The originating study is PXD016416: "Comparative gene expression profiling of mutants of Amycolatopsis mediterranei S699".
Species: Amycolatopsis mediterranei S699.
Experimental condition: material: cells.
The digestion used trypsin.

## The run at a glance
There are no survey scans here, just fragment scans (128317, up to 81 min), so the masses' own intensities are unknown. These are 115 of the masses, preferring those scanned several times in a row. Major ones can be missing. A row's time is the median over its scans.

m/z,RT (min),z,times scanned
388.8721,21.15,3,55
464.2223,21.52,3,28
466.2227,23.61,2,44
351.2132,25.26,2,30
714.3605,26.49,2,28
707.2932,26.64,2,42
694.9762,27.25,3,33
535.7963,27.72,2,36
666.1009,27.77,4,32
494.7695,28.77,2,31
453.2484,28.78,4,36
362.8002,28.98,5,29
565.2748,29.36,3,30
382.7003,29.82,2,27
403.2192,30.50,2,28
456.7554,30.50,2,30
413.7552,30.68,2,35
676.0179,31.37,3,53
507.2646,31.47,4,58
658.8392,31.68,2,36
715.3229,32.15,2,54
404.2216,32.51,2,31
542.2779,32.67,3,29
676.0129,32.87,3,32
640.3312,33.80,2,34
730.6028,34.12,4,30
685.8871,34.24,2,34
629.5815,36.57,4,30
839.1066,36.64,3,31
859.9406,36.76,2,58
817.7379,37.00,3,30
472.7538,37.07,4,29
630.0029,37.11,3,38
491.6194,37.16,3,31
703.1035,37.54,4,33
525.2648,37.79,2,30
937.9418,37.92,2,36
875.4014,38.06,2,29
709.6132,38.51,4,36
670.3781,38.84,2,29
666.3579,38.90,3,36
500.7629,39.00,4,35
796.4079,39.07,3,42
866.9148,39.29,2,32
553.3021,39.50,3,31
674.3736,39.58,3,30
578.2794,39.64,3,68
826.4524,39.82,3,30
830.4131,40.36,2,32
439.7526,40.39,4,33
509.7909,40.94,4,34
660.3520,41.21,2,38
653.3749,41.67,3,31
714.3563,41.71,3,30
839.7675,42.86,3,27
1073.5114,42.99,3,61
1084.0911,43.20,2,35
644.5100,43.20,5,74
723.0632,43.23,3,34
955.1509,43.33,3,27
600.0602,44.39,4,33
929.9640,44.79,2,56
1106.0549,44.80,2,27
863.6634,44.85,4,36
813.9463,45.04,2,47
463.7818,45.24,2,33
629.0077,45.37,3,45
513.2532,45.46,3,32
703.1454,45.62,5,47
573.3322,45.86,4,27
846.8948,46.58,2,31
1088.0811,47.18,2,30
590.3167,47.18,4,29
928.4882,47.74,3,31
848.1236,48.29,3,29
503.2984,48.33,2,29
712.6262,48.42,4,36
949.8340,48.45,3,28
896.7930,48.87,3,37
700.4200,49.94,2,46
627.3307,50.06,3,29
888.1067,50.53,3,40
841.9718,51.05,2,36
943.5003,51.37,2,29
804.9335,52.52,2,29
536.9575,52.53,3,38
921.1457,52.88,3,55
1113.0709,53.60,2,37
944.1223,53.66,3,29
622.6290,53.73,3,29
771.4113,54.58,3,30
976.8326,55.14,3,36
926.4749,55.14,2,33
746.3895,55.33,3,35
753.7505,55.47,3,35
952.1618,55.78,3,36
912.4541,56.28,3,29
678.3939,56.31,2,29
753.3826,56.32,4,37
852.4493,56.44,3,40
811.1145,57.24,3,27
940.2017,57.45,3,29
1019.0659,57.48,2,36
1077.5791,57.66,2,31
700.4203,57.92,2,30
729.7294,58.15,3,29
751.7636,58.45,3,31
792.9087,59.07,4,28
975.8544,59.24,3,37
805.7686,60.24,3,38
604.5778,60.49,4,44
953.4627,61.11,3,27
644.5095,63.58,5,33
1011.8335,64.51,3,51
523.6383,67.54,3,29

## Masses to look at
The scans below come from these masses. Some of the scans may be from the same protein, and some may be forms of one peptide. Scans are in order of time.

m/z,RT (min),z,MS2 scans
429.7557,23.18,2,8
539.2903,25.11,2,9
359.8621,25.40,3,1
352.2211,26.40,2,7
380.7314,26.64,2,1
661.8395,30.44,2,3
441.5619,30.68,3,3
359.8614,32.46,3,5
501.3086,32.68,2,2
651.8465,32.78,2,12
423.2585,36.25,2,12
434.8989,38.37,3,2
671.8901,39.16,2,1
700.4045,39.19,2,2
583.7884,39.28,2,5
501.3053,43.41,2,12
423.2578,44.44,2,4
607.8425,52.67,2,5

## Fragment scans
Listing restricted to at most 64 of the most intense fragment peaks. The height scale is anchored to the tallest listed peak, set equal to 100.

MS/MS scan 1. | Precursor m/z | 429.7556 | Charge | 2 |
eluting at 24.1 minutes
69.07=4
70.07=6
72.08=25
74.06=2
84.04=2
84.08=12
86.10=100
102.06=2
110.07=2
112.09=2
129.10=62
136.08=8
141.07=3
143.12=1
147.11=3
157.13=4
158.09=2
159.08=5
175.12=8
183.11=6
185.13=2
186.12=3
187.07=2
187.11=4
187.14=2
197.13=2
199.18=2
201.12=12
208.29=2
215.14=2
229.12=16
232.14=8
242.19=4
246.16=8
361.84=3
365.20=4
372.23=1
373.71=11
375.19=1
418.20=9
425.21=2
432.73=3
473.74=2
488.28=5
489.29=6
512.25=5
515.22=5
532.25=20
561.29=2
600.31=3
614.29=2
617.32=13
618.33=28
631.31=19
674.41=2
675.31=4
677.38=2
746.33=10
Best hit: LKELEAR
Match confidence: 98%
Alternative assignments: none found
From: Small ribosomal subunit protein uS2 (rpsB, A0A9R0NTT9)
Fragment ions: 175.12 y1 | 246.16 y2 | 375.19 y3 | 488.28 y4 | 617.32 y5 | 242.19 b2 | 158.09 y1-NH3 | 84.04 immonium E-H2O | 84.08 immonium K-NH3 | 86.10 immonium L/I | 102.06 immonium E | 112.09 immonium R-NH3

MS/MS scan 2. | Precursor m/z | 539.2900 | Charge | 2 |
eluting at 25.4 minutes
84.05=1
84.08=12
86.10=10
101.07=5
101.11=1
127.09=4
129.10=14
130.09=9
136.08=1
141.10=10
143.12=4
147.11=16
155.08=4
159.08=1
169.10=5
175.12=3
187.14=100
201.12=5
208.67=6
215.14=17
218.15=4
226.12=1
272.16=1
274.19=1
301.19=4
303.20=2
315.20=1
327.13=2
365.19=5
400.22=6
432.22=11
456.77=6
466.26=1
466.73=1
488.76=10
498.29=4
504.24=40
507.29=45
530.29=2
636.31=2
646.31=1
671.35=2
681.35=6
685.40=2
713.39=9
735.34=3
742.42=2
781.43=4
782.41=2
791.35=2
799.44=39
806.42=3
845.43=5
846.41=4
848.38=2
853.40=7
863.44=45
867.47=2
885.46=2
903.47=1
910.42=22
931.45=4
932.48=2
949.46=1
Best hit: TLGGIRDM[Oxidation]AK
Match confidence: 99%
Alternative assignments: none found
From: Small ribosomal subunit protein uS2 (rpsB, A0A9R0NTT9)
Fragment ions: 147.11 y1 | 218.15 y2 | 365.19 y3 | 636.31 y5 | 806.42 y7 | 863.44 y8 | 432.22 y8^2 | 488.76 y9^2 | 215.14 b2 | 272.16 b3 | 713.39 b7 | 931.45 b9 | 129.10 y1-H2O | 130.09 y1-NH3 | 201.12 y2-NH3 | 301.19 y3-CH4SO | 742.42 y7-CH4SO | 799.44 y8-CH4SO | 845.43 y8-H2O | 846.41 y8-NH3 | 400.22 y8-CH4SO^2 | 456.77 y9-CH4SO^2 | 867.47 b9-CH4SO | 187.14 a2 | 685.40 a7 | 903.47 a9 | 507.29 precursor-CH4SO^2 | 530.29 precursor-H2O^2 | 84.08 immonium K-NH3 | 86.10 immonium L/I | 101.11 immonium K

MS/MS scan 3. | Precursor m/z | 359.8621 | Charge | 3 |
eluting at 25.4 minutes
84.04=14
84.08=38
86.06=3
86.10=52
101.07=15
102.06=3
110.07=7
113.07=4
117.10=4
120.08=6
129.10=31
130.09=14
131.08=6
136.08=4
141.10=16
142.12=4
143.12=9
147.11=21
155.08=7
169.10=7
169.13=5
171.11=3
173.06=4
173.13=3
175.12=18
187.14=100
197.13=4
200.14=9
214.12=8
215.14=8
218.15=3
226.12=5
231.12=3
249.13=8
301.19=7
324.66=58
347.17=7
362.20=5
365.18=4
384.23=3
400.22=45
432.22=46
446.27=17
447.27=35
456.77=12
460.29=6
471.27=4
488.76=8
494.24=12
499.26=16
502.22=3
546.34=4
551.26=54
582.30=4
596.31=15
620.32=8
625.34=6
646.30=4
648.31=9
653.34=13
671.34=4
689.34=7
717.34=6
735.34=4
The same neutral mass as scan 2, at another charge and at about the same time. Shared peaks include scan 2's b2, y1, y2, y3, y8^2 and y9^2.
Best hit: TLGGIRDM[Oxidation]AK
Match confidence: 99%
Alternative assignments: none found
From: Small ribosomal subunit protein uS2 (rpsB, A0A9R0NTT9)
Fragment ions: 147.11 y1 | 218.15 y2 | 365.18 y3 | 432.22 y8^2 | 488.76 y9^2 | 215.14 b2 | 129.10 y1-H2O | 130.09 y1-NH3 | 200.14 y2-H2O | 301.19 y3-CH4SO | 400.22 y8-CH4SO^2 | 456.77 y9-CH4SO^2 | 197.13 b2-H2O | 187.14 a2 | 384.23 internal GGIR | 84.08 immonium K-NH3 | 86.10 immonium L/I
Probable second peptide in the scan: APGFGDR [z=2] - 169.10 b2 | 175.12 y1 | 226.12 b3 | 347.17 y3 | 494.24 y4 | 551.26 y5 | 648.31 y6

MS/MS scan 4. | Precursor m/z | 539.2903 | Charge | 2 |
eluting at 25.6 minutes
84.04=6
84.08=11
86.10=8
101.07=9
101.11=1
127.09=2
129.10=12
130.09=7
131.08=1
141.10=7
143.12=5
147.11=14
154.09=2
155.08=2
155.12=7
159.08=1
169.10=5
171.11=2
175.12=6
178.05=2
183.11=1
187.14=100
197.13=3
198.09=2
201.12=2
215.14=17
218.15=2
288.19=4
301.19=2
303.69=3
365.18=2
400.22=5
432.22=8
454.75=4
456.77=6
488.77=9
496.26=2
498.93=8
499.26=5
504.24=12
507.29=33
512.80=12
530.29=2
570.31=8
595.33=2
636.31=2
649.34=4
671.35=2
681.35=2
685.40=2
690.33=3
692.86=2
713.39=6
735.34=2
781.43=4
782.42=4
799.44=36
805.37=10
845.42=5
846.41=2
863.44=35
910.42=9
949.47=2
The same precursor as scan 2 and at about the same time. The peaks in common include scan 2's b2, b7, y1, y2, y3, y8, y8^2 and y9^2.
Best hit: TLGGIRDM[Oxidation]AK
Match confidence: 99%
Alternative assignments: none found
From: Small ribosomal subunit protein uS2 (rpsB, A0A9R0NTT9)
Fragment ions: 147.11 y1 | 218.15 y2 | 365.18 y3 | 863.44 y8 | 432.22 y8^2 | 488.77 y9^2 | 215.14 b2 | 713.39 b7 | 129.10 y1-H2O | 130.09 y1-NH3 | 201.12 y2-NH3 | 301.19 y3-CH4SO | 799.44 y8-CH4SO | 845.42 y8-H2O | 846.41 y8-NH3 | 400.22 y8-CH4SO^2 | 456.77 y9-CH4SO^2 | 197.13 b2-H2O | 187.14 a2 | 685.40 a7 | 507.29 precursor-CH4SO^2 | 530.29 precursor-H2O^2 | 143.12 internal LG-CO | 171.11 internal LG | 84.08 immonium K-NH3 | 86.10 immonium L/I | 101.11 immonium K

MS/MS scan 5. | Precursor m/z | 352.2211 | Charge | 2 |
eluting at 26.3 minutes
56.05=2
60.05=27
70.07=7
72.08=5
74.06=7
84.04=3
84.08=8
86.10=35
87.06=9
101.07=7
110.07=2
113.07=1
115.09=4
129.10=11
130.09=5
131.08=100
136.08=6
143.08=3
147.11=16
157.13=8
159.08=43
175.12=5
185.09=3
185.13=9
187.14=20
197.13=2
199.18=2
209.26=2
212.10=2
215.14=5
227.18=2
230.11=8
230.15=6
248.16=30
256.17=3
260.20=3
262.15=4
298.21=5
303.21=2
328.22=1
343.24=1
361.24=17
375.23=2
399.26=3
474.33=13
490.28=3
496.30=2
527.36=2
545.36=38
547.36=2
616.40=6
Best hit: SAALLTK
Match confidence: 99%
Alternative assignments: none found
From: Small ribosomal subunit protein uS2 (rpsB, A0A9R0NTT9)
Fragment ions: 147.11 y1 | 248.16 y2 | 361.24 y3 | 474.33 y4 | 545.36 y5 | 616.40 y6 | 159.08 b2 | 230.11 b3 | 129.10 y1-H2O | 130.09 y1-NH3 | 230.15 y2-H2O | 527.36 y5-H2O | 212.10 b3-H2O | 60.05 a1 | 131.08 a2 | 115.09 internal AA-CO | 143.08 internal AA | 157.13 internal AL-CO | 185.13 internal AL | 187.14 internal LT-CO | 197.13 internal LT-H2O | 199.18 internal LL-CO | 215.14 internal LT | 227.18 internal LL | 256.17 internal AAL | 298.21 internal ALL | 328.22 internal LLT | 399.26 internal ALLT | 74.06 immonium T | 84.08 immonium K-NH3 | 86.10 immonium L/I

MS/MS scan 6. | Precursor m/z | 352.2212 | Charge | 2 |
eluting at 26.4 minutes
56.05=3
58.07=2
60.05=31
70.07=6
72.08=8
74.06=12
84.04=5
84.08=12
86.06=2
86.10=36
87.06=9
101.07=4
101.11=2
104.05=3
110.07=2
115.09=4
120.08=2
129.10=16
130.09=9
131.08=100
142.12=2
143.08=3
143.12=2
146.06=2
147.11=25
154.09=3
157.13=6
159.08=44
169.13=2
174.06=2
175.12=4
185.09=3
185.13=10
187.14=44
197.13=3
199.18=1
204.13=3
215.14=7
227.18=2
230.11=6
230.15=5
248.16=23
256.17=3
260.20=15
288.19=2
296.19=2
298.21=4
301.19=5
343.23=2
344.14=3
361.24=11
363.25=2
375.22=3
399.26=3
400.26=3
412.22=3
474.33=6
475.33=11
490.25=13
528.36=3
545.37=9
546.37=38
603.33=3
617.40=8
Same precursor as scan 5 and at about the same time. The peaks in common include that scan's b2, b3, y1, y2, y3, y4 and y5.
Best hit: SAALLTK
Match confidence: 98%
Alternative assignments: none found
From: Small ribosomal subunit protein uS2 (rpsB, A0A9R0NTT9)
Fragment ions: 147.11 y1 | 248.16 y2 | 361.24 y3 | 474.33 y4 | 545.37 y5 | 159.08 b2 | 230.11 b3 | 129.10 y1-H2O | 130.09 y1-NH3 | 230.15 y2-H2O | 343.23 y3-H2O | 60.05 a1 | 131.08 a2 | 115.09 internal AA-CO | 143.08 internal AA | 157.13 internal AL-CO | 185.13 internal AL | 187.14 internal LT-CO | 197.13 internal LT-H2O | 199.18 internal LL-CO | 215.14 internal LT | 227.18 internal LL | 256.17 internal AAL | 298.21 internal ALL | 399.26 internal ALLT | 74.06 immonium T | 84.08 immonium K-NH3 | 86.10 immonium L/I | 101.11 immonium K

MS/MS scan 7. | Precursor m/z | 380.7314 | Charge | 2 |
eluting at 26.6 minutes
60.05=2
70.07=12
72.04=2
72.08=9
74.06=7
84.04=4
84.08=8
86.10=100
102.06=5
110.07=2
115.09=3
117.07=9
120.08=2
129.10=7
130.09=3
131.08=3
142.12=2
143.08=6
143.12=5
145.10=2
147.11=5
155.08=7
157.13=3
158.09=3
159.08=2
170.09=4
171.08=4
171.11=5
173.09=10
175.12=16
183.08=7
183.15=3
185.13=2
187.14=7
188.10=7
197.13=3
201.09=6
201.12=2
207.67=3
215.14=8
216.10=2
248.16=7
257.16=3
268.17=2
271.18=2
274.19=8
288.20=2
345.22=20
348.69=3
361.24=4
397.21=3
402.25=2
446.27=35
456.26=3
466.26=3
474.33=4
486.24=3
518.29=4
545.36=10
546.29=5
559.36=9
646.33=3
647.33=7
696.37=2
Relative to scan 6, this peptide measures about 57.02 Da heavier. Shared peaks include scan 6's y1, y2, y3, y4 and y5. Moved by the same mass: that scan's b2 to 216.10.
Best hit: [Carbamidomethyl]-SAALLTK
Match confidence: 70%
Alternative assignments: none found
From: Small ribosomal subunit protein uS2 (rpsB, A0A9R0NTT9), if the peptide is right
Fragment ions: 147.11 y1 | 248.16 y2 | 361.24 y3 | 474.33 y4 | 545.36 y5 | 216.10 b2 | 129.10 y1-H2O | 130.09 y1-NH3 | 117.07 a1 | 188.10 a2 | 60.05 immonium S | 74.06 immonium T | 84.08 immonium K-NH3 | 86.10 immonium L/I

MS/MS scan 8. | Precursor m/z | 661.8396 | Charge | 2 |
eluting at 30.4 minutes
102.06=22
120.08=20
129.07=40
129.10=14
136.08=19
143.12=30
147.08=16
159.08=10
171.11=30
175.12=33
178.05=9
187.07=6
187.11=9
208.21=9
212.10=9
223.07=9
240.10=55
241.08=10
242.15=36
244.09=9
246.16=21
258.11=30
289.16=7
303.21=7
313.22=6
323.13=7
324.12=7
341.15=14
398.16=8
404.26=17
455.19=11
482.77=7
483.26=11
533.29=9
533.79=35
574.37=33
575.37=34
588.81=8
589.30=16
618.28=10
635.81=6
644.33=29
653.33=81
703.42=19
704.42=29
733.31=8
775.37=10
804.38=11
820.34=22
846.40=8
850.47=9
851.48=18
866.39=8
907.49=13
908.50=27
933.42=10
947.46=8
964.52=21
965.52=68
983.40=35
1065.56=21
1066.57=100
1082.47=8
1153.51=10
Best hit: EQTGGFEGLTKR
Match confidence: 99%
Alternative assignments: none found
From: Small ribosomal subunit protein uS2 (rpsB, A0A9R0NTT9)
Fragment ions: 175.12 y1 | 303.21 y2 | 404.26 y3 | 574.37 y5 | 703.42 y6 | 850.47 y7 | 907.49 y8 | 964.52 y9 | 482.77 y9^2 | 1065.56 y10 | 533.29 y10^2 | 258.11 b2 | 588.81 y11-NH3^2 | 240.10 b2-H2O | 241.08 b2-NH3 | 341.15 b3-H2O | 398.16 b4-H2O | 455.19 b5-H2O | 102.06 a1 | 653.33 precursor-NH3^2 | 120.08 immonium F
Probable second peptide in the scan: AVAVYSDADADAR [z=2] - 171.11 b2 | 242.15 b3 | 246.16 y2 | 618.28 y6 | 733.31 y7 | 820.34 y8 | 983.40 y9 | 1082.47 y10 | 1153.51 y11

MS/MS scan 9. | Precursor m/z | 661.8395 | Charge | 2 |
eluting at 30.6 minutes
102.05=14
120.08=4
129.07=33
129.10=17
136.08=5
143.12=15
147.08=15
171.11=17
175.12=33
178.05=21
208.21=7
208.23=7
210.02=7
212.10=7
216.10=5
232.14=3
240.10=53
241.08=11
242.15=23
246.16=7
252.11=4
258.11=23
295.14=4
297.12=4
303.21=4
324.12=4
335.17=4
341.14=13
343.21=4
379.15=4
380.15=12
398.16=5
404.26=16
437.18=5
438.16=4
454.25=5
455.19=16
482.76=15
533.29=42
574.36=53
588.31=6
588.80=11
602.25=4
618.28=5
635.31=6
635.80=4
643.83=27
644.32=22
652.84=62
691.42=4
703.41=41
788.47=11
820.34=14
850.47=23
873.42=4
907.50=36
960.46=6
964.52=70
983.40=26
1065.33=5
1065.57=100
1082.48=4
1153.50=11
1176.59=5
The same precursor as scan 8 and at about the same time. Recurring here: scan 8's y5, y6, y7, y8, y9, y9^2, y10 and y10^2.
Best hit: EQTGGFEGLTKR
Match confidence: 99%
Alternative assignments: none found
From: Small ribosomal subunit protein uS2 (rpsB, A0A9R0NTT9)
Fragment ions: 175.12 y1 | 303.21 y2 | 404.26 y3 | 574.36 y5 | 703.41 y6 | 850.47 y7 | 907.50 y8 | 454.25 y8^2 | 964.52 y9 | 482.76 y9^2 | 1065.57 y10 | 533.29 y10^2 | 258.11 b2 | 343.21 y6-H2O^2 | 1176.59 y11-NH3 | 588.31 y11-H2O^2 | 588.80 y11-NH3^2 | 240.10 b2-H2O | 241.08 b2-NH3 | 341.14 b3-H2O | 398.16 b4-H2O | 455.19 b5-H2O | 602.25 b6-H2O | 102.05 a1 | 652.84 precursor-H2O^2 | 216.10 internal TGG | 120.08 immonium F
Probable second peptide in the scan: AVAVYSDADADAR [z=2] - 171.11 b2 | 242.15 b3 | 246.16 y2 | 618.28 y6 | 820.34 y8 | 983.40 y9

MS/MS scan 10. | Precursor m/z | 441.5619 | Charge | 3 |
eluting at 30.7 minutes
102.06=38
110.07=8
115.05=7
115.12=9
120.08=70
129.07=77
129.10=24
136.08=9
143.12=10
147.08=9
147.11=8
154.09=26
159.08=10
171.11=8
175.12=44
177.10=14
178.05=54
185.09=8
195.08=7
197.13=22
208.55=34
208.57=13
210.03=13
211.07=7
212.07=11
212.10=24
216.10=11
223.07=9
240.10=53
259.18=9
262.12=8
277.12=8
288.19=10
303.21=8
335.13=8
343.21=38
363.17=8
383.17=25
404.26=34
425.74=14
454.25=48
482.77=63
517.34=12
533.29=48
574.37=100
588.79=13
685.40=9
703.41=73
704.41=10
The same neutral mass as scan 9, at another charge and at about the same time. Shared peaks include that scan's y1, y2, y3, y5, y6, y8^2, y9^2 and y10^2.
Best hit: EQTGGFEGLTKR
Match confidence: 99%
Alternative assignments: none found
From: Small ribosomal subunit protein uS2 (rpsB, A0A9R0NTT9)
Fragment ions: 175.12 y1 | 303.21 y2 | 404.26 y3 | 517.34 y4 | 259.18 y4^2 | 574.37 y5 | 703.41 y6 | 425.74 y7^2 | 454.25 y8^2 | 482.77 y9^2 | 533.29 y10^2 | 685.40 y6-H2O | 343.21 y6-H2O^2 | 588.79 y11-NH3^2 | 240.10 b2-H2O | 102.06 a1 | 115.05 internal GG | 143.12 internal GL-CO | 159.08 internal TG | 171.11 internal GL | 216.10 internal TGG | 262.12 internal GGF | 277.12 internal FE | 363.17 internal TGGF | 120.08 immonium F

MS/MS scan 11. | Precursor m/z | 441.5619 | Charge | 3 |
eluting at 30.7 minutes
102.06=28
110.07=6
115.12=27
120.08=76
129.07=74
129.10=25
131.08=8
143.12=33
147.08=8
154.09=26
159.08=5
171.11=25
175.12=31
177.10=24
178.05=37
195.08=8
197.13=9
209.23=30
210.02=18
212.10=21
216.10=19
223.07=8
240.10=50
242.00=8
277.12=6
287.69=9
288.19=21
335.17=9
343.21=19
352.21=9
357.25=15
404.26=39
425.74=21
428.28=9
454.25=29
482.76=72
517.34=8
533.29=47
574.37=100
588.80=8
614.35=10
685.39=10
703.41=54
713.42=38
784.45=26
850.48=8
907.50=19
The same precursor as scan 10 and at about the same time. Recurring here: that scan's y3, y4, y5, y6, y7^2, y8^2, y9^2 and y10^2.
Best hit: EQTGGFEGLTKR
Match confidence: 99%
Alternative assignments: none found
From: Small ribosomal subunit protein uS2 (rpsB, A0A9R0NTT9)
Fragment ions: 175.12 y1 | 404.26 y3 | 517.34 y4 | 574.37 y5 | 287.69 y5^2 | 703.41 y6 | 352.21 y6^2 | 850.48 y7 | 425.74 y7^2 | 907.50 y8 | 454.25 y8^2 | 482.76 y9^2 | 533.29 y10^2 | 588.80 y11-NH3^2 | 240.10 b2-H2O | 102.06 a1 | 131.08 internal TG-CO | 143.12 internal GL-CO | 159.08 internal TG | 171.11 internal GL | 216.10 internal TGG | 277.12 internal FE | 120.08 immonium F

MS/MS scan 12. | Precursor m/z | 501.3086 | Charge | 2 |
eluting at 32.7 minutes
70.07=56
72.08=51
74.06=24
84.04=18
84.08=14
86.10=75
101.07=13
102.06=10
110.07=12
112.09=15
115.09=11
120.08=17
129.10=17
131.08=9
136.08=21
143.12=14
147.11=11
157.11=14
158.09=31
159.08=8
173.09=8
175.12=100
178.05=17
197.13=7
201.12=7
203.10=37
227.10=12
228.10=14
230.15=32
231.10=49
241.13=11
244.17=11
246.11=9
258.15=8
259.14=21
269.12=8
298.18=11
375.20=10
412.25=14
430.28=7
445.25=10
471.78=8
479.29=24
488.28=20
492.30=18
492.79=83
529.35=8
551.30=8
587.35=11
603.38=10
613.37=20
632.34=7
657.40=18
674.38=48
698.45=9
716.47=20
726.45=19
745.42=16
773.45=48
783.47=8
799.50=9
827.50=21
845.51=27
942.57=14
Best hit: REILTLTR
Match confidence: 99%
Alternative assignments: none found
From: Small ribosomal subunit protein uS2 (rpsB, A0A9R0NTT9)
Fragment ions: 175.12 y1 | 603.38 y5 | 716.47 y6 | 845.51 y7 | 613.37 b5 | 726.45 b6 | 827.50 b7 | 157.11 y1-H2O | 158.09 y1-NH3 | 259.14 y2-NH3 | 698.45 y6-H2O | 269.12 b2-NH3 | 492.30 precursor-H2O^2 | 492.79 precursor-NH3^2 | 74.06 immonium T | 84.04 immonium E-H2O | 86.10 immonium L/I | 102.06 immonium E | 112.09 immonium R-NH3
Probable second peptide in the scan: TEVSVLAER [z=2] - 231.10 b2 | 375.20 y3 | 488.28 y4 | 587.35 y5 | 674.38 y6 | 773.45 y7

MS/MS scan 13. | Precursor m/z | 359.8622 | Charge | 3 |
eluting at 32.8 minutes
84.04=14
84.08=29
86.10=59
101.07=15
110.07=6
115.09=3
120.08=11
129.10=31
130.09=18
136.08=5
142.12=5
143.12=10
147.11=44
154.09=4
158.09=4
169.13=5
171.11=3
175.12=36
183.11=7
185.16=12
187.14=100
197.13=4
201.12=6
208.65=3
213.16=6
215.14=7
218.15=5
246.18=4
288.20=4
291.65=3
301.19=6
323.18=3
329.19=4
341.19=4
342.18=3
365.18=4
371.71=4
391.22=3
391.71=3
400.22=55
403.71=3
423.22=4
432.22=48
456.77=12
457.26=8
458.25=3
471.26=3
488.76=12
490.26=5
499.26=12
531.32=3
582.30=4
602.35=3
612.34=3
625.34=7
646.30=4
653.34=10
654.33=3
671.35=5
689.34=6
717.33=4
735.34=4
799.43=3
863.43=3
Same precursor as scan 3, but 7 min later. The peaks in common include that scan's b2, y1, y2, y3, y8^2 and y9^2.
Best hit: TLGGIRDM[Oxidation]AK
Match confidence: 99%
Alternative assignments: none found
From: Small ribosomal subunit protein uS2 (rpsB, A0A9R0NTT9)
Fragment ions: 147.11 y1 | 218.15 y2 | 365.18 y3 | 403.71 y7^2 | 432.22 y8^2 | 488.76 y9^2 | 215.14 b2 | 129.10 y1-H2O | 130.09 y1-NH3 | 201.12 y2-NH3 | 301.19 y3-CH4SO | 371.71 y7-CH4SO^2 | 400.22 y8-CH4SO^2 | 423.22 y8-H2O^2 | 456.77 y9-CH4SO^2 | 197.13 b2-H2O | 187.14 a2 | 143.12 internal LG-CO | 171.11 internal LG | 84.08 immonium K-NH3 | 86.10 immonium L/I

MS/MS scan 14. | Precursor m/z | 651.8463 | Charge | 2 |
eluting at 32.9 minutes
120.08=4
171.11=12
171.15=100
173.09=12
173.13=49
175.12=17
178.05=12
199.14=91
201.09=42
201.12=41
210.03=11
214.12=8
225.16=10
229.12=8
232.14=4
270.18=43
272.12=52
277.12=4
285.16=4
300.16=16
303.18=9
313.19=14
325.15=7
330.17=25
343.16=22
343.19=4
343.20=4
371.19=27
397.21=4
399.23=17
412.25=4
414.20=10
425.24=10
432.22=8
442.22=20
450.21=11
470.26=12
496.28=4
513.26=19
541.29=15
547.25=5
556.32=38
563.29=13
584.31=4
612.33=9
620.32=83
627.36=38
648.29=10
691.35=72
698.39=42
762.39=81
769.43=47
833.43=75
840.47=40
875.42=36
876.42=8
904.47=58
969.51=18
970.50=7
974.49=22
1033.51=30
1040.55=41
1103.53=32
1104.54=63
Best hit: VVAEAAAAGLM[Oxidation]QR
Match confidence: 99%
Alternative assignments: none found
From: Small ribosomal subunit protein uS2 (rpsB, A0A9R0NTT9)
Fragment ions: 175.12 y1 | 303.18 y2 | 450.21 y3 | 563.29 y4 | 620.32 y5 | 691.35 y6 | 762.39 y7 | 833.43 y8 | 904.47 y9 | 1033.51 y10 | 1104.54 y11 | 199.14 b2 | 270.18 b3 | 399.23 b4 | 470.26 b5 | 541.29 b6 | 612.33 b7 | 556.32 y5-CH4SO | 627.36 y6-CH4SO | 698.39 y7-CH4SO | 769.43 y8-CH4SO | 840.47 y9-CH4SO | 969.51 y10-CH4SO | 1040.55 y11-CH4SO | 171.15 a2 | 171.11 internal VA | 173.09 internal AE-CO | 201.09 internal AE | 214.12 internal AAA | 272.12 internal AEA | 285.16 internal AAAA | 300.16 internal VAE | 313.19 internal AAGL | 343.16 internal AEAA
Probable second peptide in the scan: TVEVLNTDAEGR [z=2] - 201.12 b2 | 232.14 y2 | 330.17 b3 | 432.22 y4 | 547.25 y5 | 648.29 y6 | 875.42 y8 | 974.49 y9 | 1103.53 y10

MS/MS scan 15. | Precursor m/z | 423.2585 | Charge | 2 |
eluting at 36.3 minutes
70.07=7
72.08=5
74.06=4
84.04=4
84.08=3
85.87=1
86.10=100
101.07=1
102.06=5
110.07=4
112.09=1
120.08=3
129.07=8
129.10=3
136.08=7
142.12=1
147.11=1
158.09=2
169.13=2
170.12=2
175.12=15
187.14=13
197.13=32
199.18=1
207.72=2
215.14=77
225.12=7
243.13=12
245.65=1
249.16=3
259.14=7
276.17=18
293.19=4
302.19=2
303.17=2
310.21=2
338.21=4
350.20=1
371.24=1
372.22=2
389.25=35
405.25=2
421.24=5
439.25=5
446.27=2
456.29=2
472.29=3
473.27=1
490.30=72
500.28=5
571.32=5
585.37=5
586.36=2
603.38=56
Best hit: EILTLTR
Match confidence: 99%
Alternative assignments: none found
From: Small ribosomal subunit protein uS2 (rpsB, A0A9R0NTT9)
Fragment ions: 175.12 y1 | 276.17 y2 | 389.25 y3 | 490.30 y4 | 245.65 y4^2 | 603.38 y5 | 302.19 y5^2 | 243.13 b2 | 158.09 y1-NH3 | 259.14 y2-NH3 | 371.24 y3-H2O | 372.22 y3-NH3 | 472.29 y4-H2O | 473.27 y4-NH3 | 585.37 y5-H2O | 293.19 y5-H2O^2 | 225.12 b2-H2O | 338.21 b3-H2O | 439.25 b4-H2O | 102.06 a1 | 215.14 a2 | 74.06 immonium T | 84.04 immonium E-H2O | 86.10 immonium L/I | 112.09 immonium R-NH3

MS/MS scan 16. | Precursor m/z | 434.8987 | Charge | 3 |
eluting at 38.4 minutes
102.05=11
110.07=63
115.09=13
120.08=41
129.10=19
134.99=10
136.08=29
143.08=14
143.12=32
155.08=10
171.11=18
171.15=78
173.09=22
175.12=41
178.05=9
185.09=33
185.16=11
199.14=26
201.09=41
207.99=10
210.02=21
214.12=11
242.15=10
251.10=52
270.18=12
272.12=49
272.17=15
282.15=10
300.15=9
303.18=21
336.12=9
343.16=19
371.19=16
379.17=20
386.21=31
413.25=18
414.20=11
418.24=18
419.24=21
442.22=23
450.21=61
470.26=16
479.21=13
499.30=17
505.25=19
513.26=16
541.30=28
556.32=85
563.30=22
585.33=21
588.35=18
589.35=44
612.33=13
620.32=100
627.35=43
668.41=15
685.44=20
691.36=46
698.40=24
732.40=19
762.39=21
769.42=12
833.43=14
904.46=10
The same neutral mass as scan 14, at another charge, but 6 min later. Recurring here: scan 14's y2, y3, y4, y5, y6, y7, y8 and y9.
Best hit: VVAEAAAAGLM[Oxidation]QR
Match confidence: 99%
Alternative assignments: none found
From: Small ribosomal subunit protein uS2 (rpsB, A0A9R0NTT9)
Fragment ions: 175.12 y1 | 303.18 y2 | 450.21 y3 | 563.30 y4 | 282.15 y4^2 | 620.32 y5 | 691.36 y6 | 762.39 y7 | 833.43 y8 | 904.46 y9 | 199.14 b2 | 270.18 b3 | 470.26 b5 | 541.30 b6 | 612.33 b7 | 386.21 y3-CH4SO | 499.30 y4-CH4SO | 556.32 y5-CH4SO | 627.35 y6-CH4SO | 698.40 y7-CH4SO | 171.15 a2 | 214.12 internal AAA | 242.15 internal AGL | 272.12 internal AEA | 300.15 internal VAE | 343.16 internal AEAA | 371.19 internal VAEA | 102.05 immonium E

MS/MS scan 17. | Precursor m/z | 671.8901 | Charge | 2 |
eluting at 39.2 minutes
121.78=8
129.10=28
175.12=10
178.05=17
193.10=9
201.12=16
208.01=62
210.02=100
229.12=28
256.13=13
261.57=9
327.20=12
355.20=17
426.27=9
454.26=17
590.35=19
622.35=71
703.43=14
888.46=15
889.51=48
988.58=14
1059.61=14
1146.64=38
Best hit: VPSAVWIVDTKK
Match confidence: 99%
Alternative assignments: none found
From: Small ribosomal subunit protein uS2 (rpsB, A0A9R0NTT9)
Fragment ions: 590.35 y5 | 703.43 y6 | 889.51 y7 | 988.58 y8 | 1059.61 y9 | 1146.64 y10 | 622.35 y11^2 | 355.20 b4 | 454.26 b5 | 129.10 y1-H2O | 327.20 a4 | 426.27 a5 | 256.13 internal PSA

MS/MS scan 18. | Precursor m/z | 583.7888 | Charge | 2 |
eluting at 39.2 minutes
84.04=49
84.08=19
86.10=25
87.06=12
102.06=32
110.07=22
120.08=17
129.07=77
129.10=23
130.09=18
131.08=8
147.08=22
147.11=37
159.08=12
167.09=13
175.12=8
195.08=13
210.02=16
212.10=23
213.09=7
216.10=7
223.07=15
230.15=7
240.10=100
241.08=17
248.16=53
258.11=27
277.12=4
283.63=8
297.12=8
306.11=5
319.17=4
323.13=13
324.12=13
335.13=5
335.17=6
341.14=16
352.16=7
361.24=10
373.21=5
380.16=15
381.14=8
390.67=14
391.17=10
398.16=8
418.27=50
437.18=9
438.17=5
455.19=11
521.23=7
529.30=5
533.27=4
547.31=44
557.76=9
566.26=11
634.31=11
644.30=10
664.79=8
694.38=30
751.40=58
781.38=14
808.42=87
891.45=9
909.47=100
Relative to scan 10, this peptide measures about 156.10 Da lighter. Shifted by that mass: scan 10's y2 to 147.11 (y1 here), y3 to 248.16 (y2 here), y4 to 361.24 (y3 here), y5 to 418.27 (y4 here), y6 to 547.31 (y5 here).
Best hit: EQTGGFEGLTK
Match confidence: 99%
Alternative assignments: none found
From: Small ribosomal subunit protein uS2 (rpsB, A0A9R0NTT9)
Fragment ions: 147.11 y1 | 248.16 y2 | 361.24 y3 | 418.27 y4 | 547.31 y5 | 694.38 y6 | 751.40 y7 | 808.42 y8 | 909.47 y9 | 258.11 b2 | 129.10 y1-H2O | 130.09 y1-NH3 | 230.15 y2-H2O | 529.30 y5-H2O | 891.45 y9-H2O | 240.10 b2-H2O | 241.08 b2-NH3 | 341.14 b3-H2O | 398.16 b4-H2O | 455.19 b5-H2O | 102.06 a1 | 131.08 internal TG-CO | 159.08 internal TG | 216.10 internal TGG | 277.12 internal FE | 84.04 immonium E-H2O | 84.08 immonium K-NH3 | 86.10 immonium L/I | 120.08 immonium F

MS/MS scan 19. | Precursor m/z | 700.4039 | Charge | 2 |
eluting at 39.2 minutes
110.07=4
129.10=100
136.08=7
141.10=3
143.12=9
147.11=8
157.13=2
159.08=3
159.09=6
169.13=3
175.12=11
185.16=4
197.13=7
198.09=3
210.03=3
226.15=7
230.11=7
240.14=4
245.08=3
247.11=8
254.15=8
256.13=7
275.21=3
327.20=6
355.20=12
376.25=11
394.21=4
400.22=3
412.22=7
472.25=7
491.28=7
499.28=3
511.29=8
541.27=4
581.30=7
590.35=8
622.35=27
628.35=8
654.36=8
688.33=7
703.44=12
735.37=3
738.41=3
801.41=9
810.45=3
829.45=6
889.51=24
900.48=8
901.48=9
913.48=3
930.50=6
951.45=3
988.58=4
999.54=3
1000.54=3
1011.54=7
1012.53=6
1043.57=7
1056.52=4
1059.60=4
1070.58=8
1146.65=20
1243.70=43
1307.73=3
Against scan 17, the neutral mass is about 57.03 Da heavier. Recurring here: scan 17's y5, y6, y7, y8, y10 and y11^2. Shifted by that mass: that scan's b4 to 412.22, b5 to 511.29.
Best hit: [Carbamidomethyl]-VPSAVWIVDTKK
Match confidence: 90%
Alternative assignments: none found
From: Small ribosomal subunit protein uS2 (rpsB, A0A9R0NTT9)
Fragment ions: 147.11 y1 | 275.21 y2 | 376.25 y3 | 491.28 y4 | 590.35 y5 | 703.44 y6 | 889.51 y7 | 988.58 y8 | 1146.65 y10 | 1243.70 y11 | 622.35 y11^2 | 254.15 b2 | 412.22 b4 | 511.29 b5 | 810.45 b7 | 394.21 b4-H2O | 129.10 a1 | 226.15 a2 | 159.08 internal SA | 256.13 internal PSA | 355.20 internal PSAV | 541.27 internal PSAVW | 654.36 internal PSAVWI | 159.09 immonium W

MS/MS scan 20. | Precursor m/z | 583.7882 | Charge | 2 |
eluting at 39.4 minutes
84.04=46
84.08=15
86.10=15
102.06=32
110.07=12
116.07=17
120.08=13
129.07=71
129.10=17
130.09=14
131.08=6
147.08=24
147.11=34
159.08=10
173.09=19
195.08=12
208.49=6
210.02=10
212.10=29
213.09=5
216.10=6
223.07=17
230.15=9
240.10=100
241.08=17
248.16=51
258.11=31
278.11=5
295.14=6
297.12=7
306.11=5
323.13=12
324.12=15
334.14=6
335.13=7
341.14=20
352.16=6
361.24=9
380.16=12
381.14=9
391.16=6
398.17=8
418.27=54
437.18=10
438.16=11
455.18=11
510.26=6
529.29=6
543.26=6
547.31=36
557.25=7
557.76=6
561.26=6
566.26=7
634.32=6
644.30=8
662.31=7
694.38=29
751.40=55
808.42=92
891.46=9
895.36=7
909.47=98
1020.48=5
Same precursor as scan 18 and at about the same time. Recurring here: that scan's y2, y3, y4, y5, y6, y7, y8 and y9.
Best hit: EQTGGFEGLTK
Match confidence: 99%
Alternative assignments: none found
From: Small ribosomal subunit protein uS2 (rpsB, A0A9R0NTT9)
Fragment ions: 147.11 y1 | 248.16 y2 | 361.24 y3 | 418.27 y4 | 547.31 y5 | 694.38 y6 | 751.40 y7 | 808.42 y8 | 909.47 y9 | 258.11 b2 | 129.10 y1-H2O | 130.09 y1-NH3 | 230.15 y2-H2O | 529.29 y5-H2O | 891.46 y9-H2O | 510.26 y10-H2O^2 | 240.10 b2-H2O | 341.14 b3-H2O | 398.17 b4-H2O | 102.06 a1 | 131.08 internal TG-CO | 159.08 internal TG | 216.10 internal TGG | 334.14 internal GFE | 391.16 internal GGFE | 84.04 immonium E-H2O | 84.08 immonium K-NH3 | 86.10 immonium L/I | 120.08 immonium F

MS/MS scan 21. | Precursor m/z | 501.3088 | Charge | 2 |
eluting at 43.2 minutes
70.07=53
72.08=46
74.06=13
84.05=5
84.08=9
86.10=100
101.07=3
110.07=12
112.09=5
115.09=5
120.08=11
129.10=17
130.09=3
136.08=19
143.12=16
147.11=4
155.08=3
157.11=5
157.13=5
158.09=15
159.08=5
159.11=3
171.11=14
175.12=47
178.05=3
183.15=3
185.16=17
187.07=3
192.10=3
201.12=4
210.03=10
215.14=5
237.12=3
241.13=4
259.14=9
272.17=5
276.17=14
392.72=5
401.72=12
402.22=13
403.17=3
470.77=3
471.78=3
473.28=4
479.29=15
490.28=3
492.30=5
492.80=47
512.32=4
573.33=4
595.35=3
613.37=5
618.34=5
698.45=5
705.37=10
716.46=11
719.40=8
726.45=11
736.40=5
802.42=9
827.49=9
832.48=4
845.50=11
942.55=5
The same precursor as scan 12, but 11 min later. Recurring here: scan 12's b5, b6, b7, y1, y6 and y7.
Best hit: REILTLTR
Match confidence: 99%
Alternative assignments: none found
From: Small ribosomal subunit protein uS2 (rpsB, A0A9R0NTT9)
Fragment ions: 175.12 y1 | 276.17 y2 | 716.46 y6 | 845.50 y7 | 512.32 b4 | 613.37 b5 | 726.45 b6 | 827.49 b7 | 157.11 y1-H2O | 158.09 y1-NH3 | 259.14 y2-NH3 | 473.28 y4-NH3 | 698.45 y6-H2O | 595.35 b5-H2O | 492.30 precursor-H2O^2 | 492.80 precursor-NH3^2 | 215.14 internal LT | 74.06 immonium T | 84.05 immonium E-H2O | 86.10 immonium L/I | 112.09 immonium R-NH3

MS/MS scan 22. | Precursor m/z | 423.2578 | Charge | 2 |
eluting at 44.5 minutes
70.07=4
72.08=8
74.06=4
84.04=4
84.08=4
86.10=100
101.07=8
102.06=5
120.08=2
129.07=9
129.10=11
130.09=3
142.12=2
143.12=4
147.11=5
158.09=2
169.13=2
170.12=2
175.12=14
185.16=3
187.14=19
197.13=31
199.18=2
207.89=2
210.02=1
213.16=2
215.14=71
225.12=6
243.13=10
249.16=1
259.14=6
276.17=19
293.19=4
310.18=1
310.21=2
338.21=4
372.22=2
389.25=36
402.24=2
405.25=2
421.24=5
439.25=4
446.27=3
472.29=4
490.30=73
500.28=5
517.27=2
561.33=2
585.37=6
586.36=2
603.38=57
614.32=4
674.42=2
Same precursor as scan 15, but 8 min later. The peaks in common include that scan's b2, y1, y2, y3, y4 and y5.
Best hit: EILTLTR
Match confidence: 99%
Alternative assignments: none found
From: Small ribosomal subunit protein uS2 (rpsB, A0A9R0NTT9)
Fragment ions: 175.12 y1 | 276.17 y2 | 389.25 y3 | 490.30 y4 | 603.38 y5 | 243.13 b2 | 158.09 y1-NH3 | 259.14 y2-NH3 | 372.22 y3-NH3 | 472.29 y4-H2O | 585.37 y5-H2O | 586.36 y5-NH3 | 293.19 y5-H2O^2 | 225.12 b2-H2O | 338.21 b3-H2O | 439.25 b4-H2O | 102.06 a1 | 215.14 a2 | 74.06 immonium T | 84.04 immonium E-H2O | 86.10 immonium L/I

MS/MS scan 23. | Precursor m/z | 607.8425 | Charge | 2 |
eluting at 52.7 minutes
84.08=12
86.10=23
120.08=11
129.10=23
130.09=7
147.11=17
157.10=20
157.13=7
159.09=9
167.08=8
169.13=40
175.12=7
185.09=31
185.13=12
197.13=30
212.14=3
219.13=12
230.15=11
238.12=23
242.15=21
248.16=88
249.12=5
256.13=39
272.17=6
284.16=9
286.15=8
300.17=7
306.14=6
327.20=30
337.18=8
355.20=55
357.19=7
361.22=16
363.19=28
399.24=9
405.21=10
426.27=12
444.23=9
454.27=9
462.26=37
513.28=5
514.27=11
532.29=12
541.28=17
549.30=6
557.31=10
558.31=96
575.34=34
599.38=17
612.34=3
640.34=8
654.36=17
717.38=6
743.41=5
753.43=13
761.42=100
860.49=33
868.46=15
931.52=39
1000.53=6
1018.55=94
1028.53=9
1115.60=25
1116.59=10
Against scan 17, the neutral mass is about 128.10 Da lighter. Shared peaks include scan 17's b4 and b5. Moved by the same mass: that scan's y5 to 462.26 (y4 here), y6 to 575.34 (y5 here), y7 to 761.42 (y6 here), y8 to 860.49 (y7 here), y9 to 931.52 (y8 here).
Best hit: VPSAVWIVDTK
Match confidence: 99%
Alternative assignments: none found
From: Small ribosomal subunit protein uS2 (rpsB, A0A9R0NTT9)
Fragment ions: 147.11 y1 | 248.16 y2 | 363.19 y3 | 462.26 y4 | 575.34 y5 | 761.42 y6 | 860.49 y7 | 931.52 y8 | 1018.55 y9 | 1115.60 y10 | 558.31 y10^2 | 197.13 b2 | 284.16 b3 | 355.20 b4 | 454.27 b5 | 640.34 b6 | 753.43 b7 | 129.10 y1-H2O | 130.09 y1-NH3 | 230.15 y2-H2O | 743.41 y6-H2O | 549.30 y10-H2O^2 | 337.18 b4-H2O | 169.13 a2 | 327.20 a4 | 426.27 a5 | 157.10 internal PS-CO | 167.08 internal PS-H2O | 185.09 internal PS | 238.12 internal PSA-H2O | 256.13 internal PSA | 272.17 internal WI-CO | 286.15 internal VW | 300.17 internal WI | 357.19 internal AVW | 399.24 internal VWI | 541.28 internal PSAVW | 654.36 internal PSAVWI | 84.08 immonium K-NH3 | 86.10 immonium L/I | 159.09 immonium W

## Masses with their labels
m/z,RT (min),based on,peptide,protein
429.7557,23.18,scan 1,LKELEAR,rpsB
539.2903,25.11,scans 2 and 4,TLGGIRDM[Oxidation]AK,rpsB
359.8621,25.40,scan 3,TLGGIRDM[Oxidation]AK,rpsB
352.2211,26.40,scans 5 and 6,SAALLTK,rpsB
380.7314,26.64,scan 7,[Carbamidomethyl]-SAALLTK (uncertain),"rpsB, if the peptide is right"
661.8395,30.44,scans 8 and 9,EQTGGFEGLTKR,rpsB
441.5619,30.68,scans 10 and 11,EQTGGFEGLTKR,rpsB
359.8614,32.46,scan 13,TLGGIRDM[Oxidation]AK,rpsB
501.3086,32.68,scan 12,REILTLTR,rpsB
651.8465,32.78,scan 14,VVAEAAAAGLM[Oxidation]QR,rpsB
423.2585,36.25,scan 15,EILTLTR,rpsB
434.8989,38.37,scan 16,VVAEAAAAGLM[Oxidation]QR,rpsB
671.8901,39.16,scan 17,VPSAVWIVDTKK,rpsB
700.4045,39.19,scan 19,[Carbamidomethyl]-VPSAVWIVDTKK,rpsB
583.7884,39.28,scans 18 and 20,EQTGGFEGLTK,rpsB
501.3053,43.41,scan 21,REILTLTR,rpsB
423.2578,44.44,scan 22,EILTLTR,rpsB
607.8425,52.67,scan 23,VPSAVWIVDTK,rpsB

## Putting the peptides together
- Scans 1, 2, 3, 4, 5, 6, 8, 9, 10, 11, 12, 13, 14, 15, 16, 17, 18, 19, 20, 21, 22 and 23: 10 peptides of Small ribosomal subunit protein uS2 (rpsB, A0A9R0NTT9). These scans cover residues 114-139, 147-168 and 209-228 of its 291 residues. Scan 7 may belong here too.